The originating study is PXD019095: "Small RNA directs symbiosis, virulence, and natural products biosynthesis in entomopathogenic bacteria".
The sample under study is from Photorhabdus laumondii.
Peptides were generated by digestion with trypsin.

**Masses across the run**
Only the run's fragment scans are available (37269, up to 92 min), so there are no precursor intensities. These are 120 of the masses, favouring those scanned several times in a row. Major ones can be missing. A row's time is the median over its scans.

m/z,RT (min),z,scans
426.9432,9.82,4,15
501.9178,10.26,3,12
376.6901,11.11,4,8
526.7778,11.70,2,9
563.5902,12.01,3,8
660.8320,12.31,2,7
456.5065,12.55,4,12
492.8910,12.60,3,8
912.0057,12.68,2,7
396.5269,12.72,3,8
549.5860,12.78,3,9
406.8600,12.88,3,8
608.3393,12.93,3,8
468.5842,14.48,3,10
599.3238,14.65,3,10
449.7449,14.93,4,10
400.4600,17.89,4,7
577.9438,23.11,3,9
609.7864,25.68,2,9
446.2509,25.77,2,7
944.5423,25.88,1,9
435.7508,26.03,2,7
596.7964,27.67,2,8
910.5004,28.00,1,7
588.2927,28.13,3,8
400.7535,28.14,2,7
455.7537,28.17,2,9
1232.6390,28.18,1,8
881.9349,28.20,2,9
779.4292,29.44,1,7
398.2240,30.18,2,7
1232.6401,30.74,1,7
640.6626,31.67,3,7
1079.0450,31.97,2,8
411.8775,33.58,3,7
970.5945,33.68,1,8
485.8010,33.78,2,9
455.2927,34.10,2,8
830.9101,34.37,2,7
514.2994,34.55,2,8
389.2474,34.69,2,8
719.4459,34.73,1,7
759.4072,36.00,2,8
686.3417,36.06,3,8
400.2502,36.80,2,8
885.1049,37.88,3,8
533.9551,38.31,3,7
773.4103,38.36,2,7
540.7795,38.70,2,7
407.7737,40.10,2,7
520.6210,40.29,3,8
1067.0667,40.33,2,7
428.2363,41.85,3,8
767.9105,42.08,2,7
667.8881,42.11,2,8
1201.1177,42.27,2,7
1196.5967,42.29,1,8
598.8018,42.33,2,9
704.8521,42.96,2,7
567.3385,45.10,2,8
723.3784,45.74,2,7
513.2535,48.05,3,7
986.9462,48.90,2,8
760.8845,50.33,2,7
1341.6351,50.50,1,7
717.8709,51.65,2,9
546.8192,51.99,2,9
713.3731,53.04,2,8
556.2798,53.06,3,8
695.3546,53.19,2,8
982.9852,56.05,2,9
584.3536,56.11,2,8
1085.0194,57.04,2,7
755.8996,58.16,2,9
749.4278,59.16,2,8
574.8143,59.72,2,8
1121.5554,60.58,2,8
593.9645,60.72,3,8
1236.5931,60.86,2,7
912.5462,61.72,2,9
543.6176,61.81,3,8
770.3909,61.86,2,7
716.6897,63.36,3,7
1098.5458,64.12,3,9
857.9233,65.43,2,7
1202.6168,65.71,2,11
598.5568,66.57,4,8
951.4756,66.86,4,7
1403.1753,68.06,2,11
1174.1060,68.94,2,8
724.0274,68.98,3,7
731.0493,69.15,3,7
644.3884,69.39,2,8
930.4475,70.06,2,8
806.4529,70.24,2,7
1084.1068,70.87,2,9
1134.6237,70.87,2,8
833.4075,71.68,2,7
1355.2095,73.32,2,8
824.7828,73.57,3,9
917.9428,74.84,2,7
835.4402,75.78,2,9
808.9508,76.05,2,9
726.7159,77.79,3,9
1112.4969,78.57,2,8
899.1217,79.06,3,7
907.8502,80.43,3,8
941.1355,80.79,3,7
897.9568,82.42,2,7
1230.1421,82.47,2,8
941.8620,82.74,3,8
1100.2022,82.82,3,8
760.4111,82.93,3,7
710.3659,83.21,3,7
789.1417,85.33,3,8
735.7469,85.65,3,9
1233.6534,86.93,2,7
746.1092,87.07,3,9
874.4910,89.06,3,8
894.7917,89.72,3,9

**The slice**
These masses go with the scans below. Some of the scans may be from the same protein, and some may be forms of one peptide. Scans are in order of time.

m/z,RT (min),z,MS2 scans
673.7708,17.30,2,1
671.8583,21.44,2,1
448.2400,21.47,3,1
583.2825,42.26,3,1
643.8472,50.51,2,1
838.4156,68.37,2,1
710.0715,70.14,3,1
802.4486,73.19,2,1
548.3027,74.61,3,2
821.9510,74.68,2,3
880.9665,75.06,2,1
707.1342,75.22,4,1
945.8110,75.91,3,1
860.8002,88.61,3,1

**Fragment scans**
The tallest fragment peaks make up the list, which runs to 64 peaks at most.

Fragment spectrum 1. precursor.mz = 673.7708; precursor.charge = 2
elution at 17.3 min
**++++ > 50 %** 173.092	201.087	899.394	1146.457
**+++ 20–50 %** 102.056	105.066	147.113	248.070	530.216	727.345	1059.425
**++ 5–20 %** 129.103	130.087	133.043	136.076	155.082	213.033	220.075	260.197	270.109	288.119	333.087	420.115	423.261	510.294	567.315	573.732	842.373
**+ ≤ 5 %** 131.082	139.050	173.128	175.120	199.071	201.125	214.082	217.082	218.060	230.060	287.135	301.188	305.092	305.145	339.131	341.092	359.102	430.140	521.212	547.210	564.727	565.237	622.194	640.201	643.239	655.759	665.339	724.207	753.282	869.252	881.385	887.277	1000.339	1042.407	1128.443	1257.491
Fragment ions:
ion	m/z
y1	147.11
y2	260.20
y3	423.26
y4	510.29
y5	567.32
y6	727.35
y7	842.37
y8	899.39
y9	1059.43
y9 2+	530.22
y10	1146.46
y10 2+	573.73
b2	201.09
b3	288.12
y1-H2O	129.10
y1-NH3	130.09
y8-H2O	881.39
y9-NH3	1042.41
y9-H2O 2+	521.21
y10-H2O	1128.44
y10-H2O 2+	564.73
y11-H2O	1257.49
b3-H2O	270.11
b4-H2O	430.14
a2	173.09
internal-ES-H2O	199.07
internal-ES	217.08
internal-C(cam)G	218.06
internal-SC(cam)-CO	220.08
internal-SC(cam)-H2O	230.06
internal-SC(cam)	248.07
internal-SC(cam)G	305.09
internal-C(cam)GD	333.09
internal-SC(cam)GD	420.12
immonium E	102.06
immonium C(cam)	133.04
immonium Y	136.08
y10-H2O 2+ M+1	565.24
First choice: AESC(cam)GDC(cam)GSYLK
Match probability: 0.99
Not ruled out: none
Source protein: Protein FdhE homolog (fdhE, Q7MY03)

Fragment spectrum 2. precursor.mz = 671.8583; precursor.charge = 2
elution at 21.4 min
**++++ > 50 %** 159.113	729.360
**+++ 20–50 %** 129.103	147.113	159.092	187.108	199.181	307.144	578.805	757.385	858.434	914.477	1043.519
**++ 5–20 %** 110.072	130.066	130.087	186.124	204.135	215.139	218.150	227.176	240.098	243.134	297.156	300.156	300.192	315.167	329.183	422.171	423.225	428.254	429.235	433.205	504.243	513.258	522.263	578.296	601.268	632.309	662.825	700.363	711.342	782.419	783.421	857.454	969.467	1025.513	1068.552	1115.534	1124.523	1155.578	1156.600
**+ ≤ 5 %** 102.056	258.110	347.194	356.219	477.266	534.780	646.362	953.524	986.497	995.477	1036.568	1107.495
Fragment ions:
ion	m/z
y1	147.11
y2	307.14
y3	422.17
y5	632.31
y6	729.36
y7	857.45
y8	914.48
y9	1043.52
y9 2+	522.26
y10	1156.60
y10 2+	578.81
b2	187.11
b3	300.19
b4	429.24
b10	1036.57
y1-H2O	129.10
y1-NH3	130.09
y9-H2O	1025.51
y9-H2O 2+	513.26
a2	159.11
internal-GK	186.12
internal-IE-CO	215.14
internal-IE	243.13
internal-EGK-H2O	297.16
internal-IEG	300.16
internal-EGK	315.17
internal-PPLD	423.23
internal-IEGK	428.25
immonium E	102.06
First choice: SVIEGKPPLDC(cam)K
Match probability: 0.99
Not ruled out: none
Source protein: Protein FdhE homolog (fdhE, Q7MY03)

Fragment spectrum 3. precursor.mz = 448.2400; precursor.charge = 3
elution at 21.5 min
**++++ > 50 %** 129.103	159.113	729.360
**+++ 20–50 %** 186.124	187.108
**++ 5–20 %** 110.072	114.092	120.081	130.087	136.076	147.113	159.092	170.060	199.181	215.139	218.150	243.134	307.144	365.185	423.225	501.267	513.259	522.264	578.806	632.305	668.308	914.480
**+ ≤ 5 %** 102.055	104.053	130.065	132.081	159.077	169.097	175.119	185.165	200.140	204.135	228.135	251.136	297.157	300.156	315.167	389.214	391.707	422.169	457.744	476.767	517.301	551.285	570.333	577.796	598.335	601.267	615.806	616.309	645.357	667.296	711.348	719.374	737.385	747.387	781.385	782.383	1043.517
Same neutral mass as scan 2, at another charge and at about the same time. The peaks in common include scan 2's y2, y3, y5, y6, y8, y9, y9 2+ and y10 2+.
Fragment ions:
ion	m/z
y1	147.11
y2	307.14
y3	422.17
y5	632.31
y6	729.36
y6 2+	365.19
y8	914.48
y8 2+	457.74
y9	1043.52
y9 2+	522.26
y10 2+	578.81
b2	187.11
y1-H2O	129.10
y1-NH3	130.09
y6-H2O	711.35
y9-H2O 2+	513.26
b2-H2O	169.10
a2	159.11
internal-GK	186.12
internal-IE-CO	215.14
internal-IE	243.13
internal-EGK-H2O	297.16
internal-IEG	300.16
internal-EGK	315.17
internal-PPLD	423.23
immonium E	102.06
First choice: SVIEGKPPLDC(cam)K
Match probability: 0.99
Not ruled out: none
Source protein: Protein FdhE homolog (fdhE, Q7MY03)

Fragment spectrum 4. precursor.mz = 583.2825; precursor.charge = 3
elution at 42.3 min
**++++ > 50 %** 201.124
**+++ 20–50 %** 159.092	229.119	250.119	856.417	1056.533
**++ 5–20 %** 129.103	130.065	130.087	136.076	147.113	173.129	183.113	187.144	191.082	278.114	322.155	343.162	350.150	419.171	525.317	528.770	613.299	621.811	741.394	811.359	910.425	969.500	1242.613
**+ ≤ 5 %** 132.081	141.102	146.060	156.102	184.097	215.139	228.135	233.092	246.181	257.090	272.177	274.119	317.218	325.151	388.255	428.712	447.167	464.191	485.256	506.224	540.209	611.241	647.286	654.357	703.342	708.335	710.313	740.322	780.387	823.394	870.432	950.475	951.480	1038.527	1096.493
Fragment ions:
ion	m/z
y1	147.11
y2	246.18
y3	317.22
y4	388.26
y5	525.32
y6	654.36
y7	741.39
y8	856.42
y8 2+	428.71
y9	969.50
y9 2+	485.26
y10	1056.53
y10 2+	528.77
y11	1242.61
y11 2+	621.81
y12 2+	703.34
b2	229.12
b3	343.16
b4	506.22
y1-H2O	129.10
y1-NH3	130.09
y10-H2O	1038.53
y11-NH3 2+	613.30
b3-H2O	325.15
a2	201.12
internal-LN	228.14
internal-NY-CO	250.12
internal-WS	274.12
internal-NY	278.11
internal-YW-CO	322.16
internal-YW	350.15
internal-NYW	464.19
immonium Y	136.08
immonium W	159.09
First choice: DLNYWSLDSEHAAVK
Match probability: 0.99
Not ruled out: none
Source protein: Protein FdhE homolog (fdhE, Q7MY03)

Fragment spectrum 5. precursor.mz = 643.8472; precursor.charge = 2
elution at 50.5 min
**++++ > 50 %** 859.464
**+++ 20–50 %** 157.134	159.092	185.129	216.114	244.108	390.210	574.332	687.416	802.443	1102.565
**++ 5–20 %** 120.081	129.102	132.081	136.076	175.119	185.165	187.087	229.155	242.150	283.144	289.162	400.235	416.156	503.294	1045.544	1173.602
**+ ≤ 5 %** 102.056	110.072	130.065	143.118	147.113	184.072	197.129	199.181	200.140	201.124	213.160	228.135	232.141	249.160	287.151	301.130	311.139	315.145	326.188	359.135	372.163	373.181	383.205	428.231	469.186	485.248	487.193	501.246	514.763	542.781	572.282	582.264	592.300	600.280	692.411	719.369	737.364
Fragment ions:
ion	m/z
y1	175.12
y2	232.14
y3	289.16
y4	390.21
y5	503.29
y6	574.33
y7	687.42
y8	802.44
y9	859.46
y10	1045.54
y11	1102.57
y12	1173.60
b2	185.13
b3	242.15
b4	428.23
b5	485.25
b6	600.28
y4-NH3	373.18
y10-NH3 2+	514.76
y11-H2O 2+	542.78
b6-H2O	582.26
a2	157.13
a4	400.24
a6	572.28
internal-GW-CO	216.11
internal-GW	244.11
internal-GWG	301.13
internal-AGW	315.15
internal-WGD	359.14
internal-AGWG	372.16
internal-GWGD	416.16
immonium W	159.09
First choice: LAGWGDIALTGGR
Match probability: 0.99
Not ruled out: none
Source protein: MIP family channel protein (GPY51_06850, A0A6L9JHE6)

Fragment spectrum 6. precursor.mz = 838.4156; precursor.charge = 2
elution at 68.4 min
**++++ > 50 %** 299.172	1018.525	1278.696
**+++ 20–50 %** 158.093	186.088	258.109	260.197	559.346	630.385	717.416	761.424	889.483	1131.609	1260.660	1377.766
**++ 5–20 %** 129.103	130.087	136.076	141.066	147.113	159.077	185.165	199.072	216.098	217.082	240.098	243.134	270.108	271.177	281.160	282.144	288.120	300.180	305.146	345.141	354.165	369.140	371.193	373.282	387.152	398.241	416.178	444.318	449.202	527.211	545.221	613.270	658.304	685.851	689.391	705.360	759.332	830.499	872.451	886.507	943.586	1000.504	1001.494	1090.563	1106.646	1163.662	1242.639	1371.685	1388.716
Fragment ions:
ion	m/z
y1	147.11
y2	260.20
y3	373.28
y4	444.32
y5	559.35
y6	630.39
y7	761.42
y8	889.48
y9	1018.53
y10	1131.61
y11	1260.66
y12	1388.72
b2	159.08
b3	288.12
b4	416.18
b5	545.22
b6	658.30
y1-H2O	129.10
y1-NH3	130.09
y8-NH3	872.45
y9-NH3	1001.49
y11-H2O	1242.64
y12-NH3	1371.69
y12-H2O 2+	685.85
b2-H2O	141.07
b3-H2O	270.11
b5-H2O	527.21
internal-SE-H2O	199.07
internal-SE	217.08
internal-EQ-H2O	240.10
internal-EL	243.13
internal-EQ	258.11
internal-SEQ	345.14
internal-EQE-H2O	369.14
internal-QEL	371.19
internal-EQE	387.15
First choice: ASEQELEQMADALLK
Match probability: 0.99
Not ruled out: none
Source protein: Protein FdhE homolog (fdhE, Q7MY03)

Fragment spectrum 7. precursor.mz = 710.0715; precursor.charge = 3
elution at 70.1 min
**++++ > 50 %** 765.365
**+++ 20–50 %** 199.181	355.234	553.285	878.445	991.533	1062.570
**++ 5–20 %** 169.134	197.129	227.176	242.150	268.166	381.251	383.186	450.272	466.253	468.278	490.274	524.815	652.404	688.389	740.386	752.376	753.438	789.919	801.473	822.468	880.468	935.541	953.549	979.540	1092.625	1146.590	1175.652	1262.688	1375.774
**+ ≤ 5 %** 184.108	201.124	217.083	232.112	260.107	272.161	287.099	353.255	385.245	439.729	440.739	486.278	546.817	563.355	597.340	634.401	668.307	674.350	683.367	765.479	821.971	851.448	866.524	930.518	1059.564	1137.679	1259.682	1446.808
Fragment ions:
ion	m/z
y4	466.25
y5	553.29
y6	668.31
y7	765.37
y7 2+	383.19
y8	878.45
y8 2+	439.73
y9	991.53
y10	1062.57
y11	1175.65
y12	1262.69
y13	1375.77
y13 2+	688.39
y14	1446.81
y16 2+	821.97
b2	227.18
b3	355.23
b4	486.28
b7	753.44
b8	866.52
b9	953.55
b11	1137.68
b9-H2O	935.54
a2	199.18
internal-PV-CO	169.13
internal-PV	197.13
internal-IS	201.12
internal-QM-CO	232.11
internal-LQ	242.15
internal-QM	260.11
internal-PVA	268.17
internal-AIS	272.16
internal-PVAI	381.25
internal-AISI	385.25
internal-PVAIS	468.28
y16 2+ M+1	822.47
First choice: ILQMPVAISIAILPDSPHGR
Match probability: 0.99
Not ruled out: none
Source protein: Divergent polysaccharide deacetylase family protein (GPY51_07220, A0A6L9JL86)

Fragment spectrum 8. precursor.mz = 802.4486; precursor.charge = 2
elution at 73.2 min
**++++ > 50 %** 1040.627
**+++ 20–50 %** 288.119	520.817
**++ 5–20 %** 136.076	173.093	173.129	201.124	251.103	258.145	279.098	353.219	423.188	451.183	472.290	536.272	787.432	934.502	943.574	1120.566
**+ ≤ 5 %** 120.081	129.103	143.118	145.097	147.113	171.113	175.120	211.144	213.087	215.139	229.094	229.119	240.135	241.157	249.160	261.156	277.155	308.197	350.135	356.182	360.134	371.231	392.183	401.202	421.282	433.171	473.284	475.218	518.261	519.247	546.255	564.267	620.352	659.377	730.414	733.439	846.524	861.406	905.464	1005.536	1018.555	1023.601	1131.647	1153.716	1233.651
Fragment ions:
ion	m/z
y1	175.12
y4	473.28
y5	620.35
y6	733.44
y7	846.52
y8	943.57
y8 2+	472.29
y9	1040.63
y9 2+	520.82
y10	1153.72
b2	173.09
b3	288.12
b4	451.18
b5	564.27
y9-NH3	1023.60
b4-H2O	433.17
b5-H2O	546.26
a2	145.10
a4	423.19
a5	536.27
internal-IP	211.14
internal-YI-CO	249.16
internal-DY-CO	251.10
internal-LF	261.16
internal-YI	277.16
internal-DY	279.10
internal-IPP	308.20
internal-ADY	350.14
internal-DYI	392.18
internal-IPPL	421.28
immonium F	120.08
immonium Y	136.08
First choice: TADYIPPLLFANLR
Match probability: 0.99
Not ruled out: none
Source protein: Protein FdhE homolog (fdhE, Q7MY03)

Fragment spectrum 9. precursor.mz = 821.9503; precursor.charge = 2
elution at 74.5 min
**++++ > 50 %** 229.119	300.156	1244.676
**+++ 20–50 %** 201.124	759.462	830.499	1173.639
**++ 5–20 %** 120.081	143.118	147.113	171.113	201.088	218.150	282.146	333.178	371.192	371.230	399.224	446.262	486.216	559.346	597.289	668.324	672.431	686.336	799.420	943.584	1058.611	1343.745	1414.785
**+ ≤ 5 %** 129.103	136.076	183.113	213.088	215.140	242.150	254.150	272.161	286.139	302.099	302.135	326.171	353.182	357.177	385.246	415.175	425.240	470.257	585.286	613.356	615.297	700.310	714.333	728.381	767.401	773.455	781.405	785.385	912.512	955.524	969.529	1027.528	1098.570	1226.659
Fragment ions:
ion	m/z
y1	147.11
y2	218.15
y3	333.18
y4	446.26
y5	559.35
y6	672.43
y7	759.46
y8	830.50
y9	943.58
y10	1058.61
y11	1173.64
y12	1244.68
y13	1343.75
y14	1414.79
b2	229.12
b3	300.16
b4	399.22
b5	470.26
b6	585.29
b7	700.31
y1-H2O	129.10
y12-H2O	1226.66
b3-H2O	282.15
a2	201.12
a3	272.16
a4	371.23
internal-AV-CO	143.12
internal-AV	171.11
internal-EA	201.09
internal-AVA	242.15
internal-VAD	286.14
internal-ADD	302.10
internal-AVAD	357.18
internal-EAVA	371.19
internal-LASL	385.25
First choice: VEAVADDLASLILDAK
Match probability: 0.99
Not ruled out: none
Source protein: Protein FdhE homolog (fdhE, Q7MY03)

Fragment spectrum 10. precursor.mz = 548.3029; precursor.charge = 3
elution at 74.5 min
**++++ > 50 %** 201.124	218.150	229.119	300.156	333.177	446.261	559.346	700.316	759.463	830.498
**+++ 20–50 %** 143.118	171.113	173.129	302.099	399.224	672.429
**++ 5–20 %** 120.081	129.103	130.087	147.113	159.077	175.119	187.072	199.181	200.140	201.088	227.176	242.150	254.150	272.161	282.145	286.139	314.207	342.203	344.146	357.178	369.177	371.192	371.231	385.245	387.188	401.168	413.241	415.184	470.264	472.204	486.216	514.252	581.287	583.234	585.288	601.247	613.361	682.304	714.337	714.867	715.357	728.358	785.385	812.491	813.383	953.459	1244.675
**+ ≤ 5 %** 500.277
The same neutral mass as scan 9, in a different charge state and at about the same time. Shared peaks include scan 9's y2, y3, y4, y5, y6, y7, y8 and y12.
Fragment ions:
ion	m/z
y1	147.11
y2	218.15
y3	333.18
y4	446.26
y5	559.35
y6	672.43
y7	759.46
y8	830.50
y12	1244.68
b2	229.12
b3	300.16
b4	399.22
b5	470.26
b6	585.29
b7	700.32
y1-H2O	129.10
y1-NH3	130.09
y2-H2O	200.14
y7-H2O 2+	371.23
y8-H2O	812.49
b3-H2O	282.15
b7-H2O	682.30
b10-H2O	953.46
a2	201.12
a3	272.16
internal-AV-CO	143.12
internal-AS	159.08
internal-AV	171.11
internal-AD	187.07
internal-LI-CO	199.18
internal-EA	201.09
internal-LI	227.18
internal-AVA	242.15
internal-VAD	286.14
internal-ADD	302.10
internal-SLI	314.21
internal-ILD	342.20
internal-DDL	344.15
internal-AVAD	357.18
internal-EAVA	371.19
internal-LASL	385.25
internal-DLAS	387.19
internal-VADD	401.17
internal-ILDA	413.24
internal-ADDL	415.18
First choice: VEAVADDLASLILDAK
Match probability: 0.99
Not ruled out: none
Source protein: Protein FdhE homolog (fdhE, Q7MY03)

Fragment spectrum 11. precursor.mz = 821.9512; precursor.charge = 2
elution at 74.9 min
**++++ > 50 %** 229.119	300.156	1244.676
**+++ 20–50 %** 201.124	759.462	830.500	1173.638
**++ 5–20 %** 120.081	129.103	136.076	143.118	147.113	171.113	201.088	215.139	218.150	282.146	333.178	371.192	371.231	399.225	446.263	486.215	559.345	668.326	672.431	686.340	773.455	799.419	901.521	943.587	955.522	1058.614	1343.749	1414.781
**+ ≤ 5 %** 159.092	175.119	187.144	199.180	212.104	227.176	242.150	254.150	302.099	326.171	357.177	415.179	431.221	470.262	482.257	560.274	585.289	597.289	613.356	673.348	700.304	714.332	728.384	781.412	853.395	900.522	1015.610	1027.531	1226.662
The same neutral mass as scan 10, in a different charge state and at about the same time. Shared peaks include scan 10's y2, y3, y4, y5, y6, y7, y8 and y12.
Fragment ions:
ion	m/z
y1	147.11
y2	218.15
y3	333.18
y4	446.26
y5	559.35
y6	672.43
y7	759.46
y8	830.50
y9	943.59
y10	1058.61
y11	1173.64
y12	1244.68
y13	1343.75
y14	1414.78
b2	229.12
b3	300.16
b4	399.23
b5	470.26
b6	585.29
y1-H2O	129.10
y12-H2O	1226.66
b3-H2O	282.15
a2	201.12
a4	371.23
internal-AV-CO	143.12
internal-AV	171.11
internal-LI-CO	199.18
internal-EA	201.09
internal-LI	227.18
internal-AVA	242.15
internal-ADD	302.10
internal-AVAD	357.18
internal-EAVA	371.19
internal-ADDL	415.18
First choice: VEAVADDLASLILDAK
Match probability: 0.99
Not ruled out: none
Source protein: Protein FdhE homolog (fdhE, Q7MY03)

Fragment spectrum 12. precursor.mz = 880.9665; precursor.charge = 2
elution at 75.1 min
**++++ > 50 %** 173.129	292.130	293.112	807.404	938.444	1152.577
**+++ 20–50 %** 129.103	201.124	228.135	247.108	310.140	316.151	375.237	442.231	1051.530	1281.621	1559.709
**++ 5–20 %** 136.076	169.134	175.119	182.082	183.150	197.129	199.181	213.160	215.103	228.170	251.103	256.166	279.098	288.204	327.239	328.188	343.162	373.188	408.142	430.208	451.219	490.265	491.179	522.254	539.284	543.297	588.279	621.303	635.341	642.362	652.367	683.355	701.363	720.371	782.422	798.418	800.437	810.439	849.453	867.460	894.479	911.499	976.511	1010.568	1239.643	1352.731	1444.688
Fragment ions: none made
First choice: not identified
Seems to contain ions of: TVDYETLMSVMDSLR [z=2] - y1 175.12, b2 201.12, y2 288.20, b3 316.15, y3 375.24, y4 490.27, y5 621.30, y6 720.37, y7 807.40, y8 938.44, y9 1051.53, y10 1152.58, y11 1281.62, y12 1444.69, y13 1559.71

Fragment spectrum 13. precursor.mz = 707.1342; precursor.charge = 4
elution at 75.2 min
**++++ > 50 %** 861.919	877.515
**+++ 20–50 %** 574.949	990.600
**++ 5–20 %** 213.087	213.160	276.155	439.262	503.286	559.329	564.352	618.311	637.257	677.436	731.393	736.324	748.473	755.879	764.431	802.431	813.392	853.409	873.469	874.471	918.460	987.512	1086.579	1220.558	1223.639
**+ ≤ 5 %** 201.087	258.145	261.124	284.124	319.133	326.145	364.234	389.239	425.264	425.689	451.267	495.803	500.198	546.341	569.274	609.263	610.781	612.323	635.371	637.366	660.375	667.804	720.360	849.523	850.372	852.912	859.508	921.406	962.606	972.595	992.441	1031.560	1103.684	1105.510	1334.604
Fragment ions:
ion	m/z
y2	276.16
y3	389.24
y4	503.29
y5	618.31
y6	731.39
y7	802.43
y8	873.47
y9	987.51
y10	1086.58
y11	1223.64
y11 2+	612.32
y13 2+	720.36
y14 2+	755.88
y15 2+	813.39
y16 2+	861.92
y16 3+	574.95
y17 2+	918.46
b3	364.23
b4	451.27
b5	564.35
b6	677.44
b7	748.47
b8	877.52
b8 2+	439.26
b9	990.60
b9 2+	495.80
b10	1103.68
y2-H2O	258.15
y16-H2O 2+	852.91
y16-NH3 2+	853.41
b5-H2O	546.34
b8-H2O	859.51
b9-H2O	972.60
a8	849.52
a9	962.61
internal-AE	201.09
internal-PD	213.09
internal-PDA	284.12
internal-PDASE	500.20
internal-PDASEH	637.26
First choice: LLHSLIAELLPDASEHVNAALDNLEK
Match probability: 0.99
Not ruled out: none
Source protein: Protein FdhE homolog (fdhE, Q7MY03)
Another precursor seems to contribute: LVVPNNPVIPYIEGDGIGVDVTPAMLK [z=4] - b2 213.16, y5 559.33, b6 637.37, y6 660.38, y8 874.47

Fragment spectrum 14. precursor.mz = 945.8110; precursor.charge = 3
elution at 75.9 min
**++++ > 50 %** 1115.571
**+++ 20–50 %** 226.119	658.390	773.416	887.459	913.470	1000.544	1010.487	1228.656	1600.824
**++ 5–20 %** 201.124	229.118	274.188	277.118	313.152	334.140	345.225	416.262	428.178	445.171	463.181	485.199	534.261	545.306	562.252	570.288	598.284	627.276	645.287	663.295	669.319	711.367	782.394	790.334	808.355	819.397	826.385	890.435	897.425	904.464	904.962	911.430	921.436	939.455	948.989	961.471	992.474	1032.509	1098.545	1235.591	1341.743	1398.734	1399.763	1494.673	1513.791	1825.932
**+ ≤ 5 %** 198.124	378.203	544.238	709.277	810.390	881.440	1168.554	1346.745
Fragment ions: none made
First choice: unidentified
Seems to contain ions of: EGFEVTYLAPQSNGLIDLNDLEAAVR [z=3] - y2 274.19, b3 334.14, y3 345.23, y4 416.26, b4 463.18, y5 545.31, b5 562.25, y6 658.39, b6 663.30, y7 773.42, y8 887.46, b8 939.46, y9 1000.54, b9 1010.49, y10 1115.57, y11 1228.66, b11 1235.59, y12 1341.74

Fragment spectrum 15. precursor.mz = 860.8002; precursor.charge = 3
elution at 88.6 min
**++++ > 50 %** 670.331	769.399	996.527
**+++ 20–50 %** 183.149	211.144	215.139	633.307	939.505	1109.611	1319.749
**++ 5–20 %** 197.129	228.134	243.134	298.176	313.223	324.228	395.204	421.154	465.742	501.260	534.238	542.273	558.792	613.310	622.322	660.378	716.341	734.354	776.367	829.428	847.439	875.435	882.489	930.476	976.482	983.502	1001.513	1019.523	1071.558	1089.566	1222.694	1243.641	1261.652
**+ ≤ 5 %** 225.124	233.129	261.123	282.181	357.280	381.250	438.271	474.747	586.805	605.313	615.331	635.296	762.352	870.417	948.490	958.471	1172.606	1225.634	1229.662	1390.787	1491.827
Fragment ions:
ion	m/z
y3	395.20
y4	542.27
y5	613.31
y6	670.33
y7	769.40
y8	882.49
y9	939.51
y10	996.53
y11	1109.61
y12	1222.69
y13	1319.75
y13 2+	660.38
y14	1390.79
y15	1491.83
b2	243.13
b6	776.37
b7	875.44
b8	976.48
b9	1089.57
b11	1261.65
b2-H2O	225.12
b8-H2O	958.47
b9-H2O	1071.56
b10-H2O	1172.61
b11-H2O	1243.64
a2	215.14
a7	847.44
a8	948.49
internal-IP-CO	183.15
internal-IP	211.14
internal-IGG	228.13
internal-PY-CO	233.13
internal-PY	261.12
internal-API	282.18
internal-PII	324.23
internal-PIIG	381.25
internal-PYC(cam)	421.15
internal-PIIGG	438.27
internal-IPYC(cam)	534.24
internal-PYC(cam)LV	633.31
internal-PYC(cam)LVT	734.35
First choice: EIPYC(cam)LVTLTAPIIGGIVGAFGYR
Match probability: 0.99
Not ruled out: none
Source protein: MIP family channel protein (GPY51_06850, A0A6L9JHE6)

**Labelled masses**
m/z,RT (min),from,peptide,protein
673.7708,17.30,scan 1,AESC(cam)GDC(cam)GSYLK,fdhE
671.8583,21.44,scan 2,SVIEGKPPLDC(cam)K,fdhE
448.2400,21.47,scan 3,SVIEGKPPLDC(cam)K,fdhE
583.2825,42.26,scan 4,DLNYWSLDSEHAAVK,fdhE
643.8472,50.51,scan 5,LAGWGDIALTGGR,MIP family channel protein (A0A6L9JHE6)
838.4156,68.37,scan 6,ASEQELEQMADALLK,fdhE
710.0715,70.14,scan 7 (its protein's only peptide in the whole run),ILQMPVAISIAILPDSPHGR,Divergent polysaccharide deacetylase family protein (A0A6L9JL86) (rests on one peptide)
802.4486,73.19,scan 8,TADYIPPLLFANLR,fdhE
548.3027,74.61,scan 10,VEAVADDLASLILDAK,fdhE
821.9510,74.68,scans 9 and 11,VEAVADDLASLILDAK,fdhE
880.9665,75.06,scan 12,unknown,-
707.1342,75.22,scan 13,LLHSLIAELLPDASEHVNAALDNLEK,fdhE
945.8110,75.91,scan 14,unknown,-
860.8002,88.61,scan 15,EIPYC(cam)LVTLTAPIIGGIVGAFGYR,MIP family channel protein (A0A6L9JHE6)

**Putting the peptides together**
- Scans 1, 2, 3, 4, 6, 8, 9, 10, 11 and 13: 7 peptides of Protein FdhE homolog (fdhE, Q7MY03). These scans cover residues 20-33, 86-97, 108-148, 239-265 and 275-290 of its 309 residues.
- Scans 5 and 15: 2 peptides of MIP family channel protein (GPY51_06850, A0A6L9JHE6). These scans cover residues 218-254 of its 276 residues.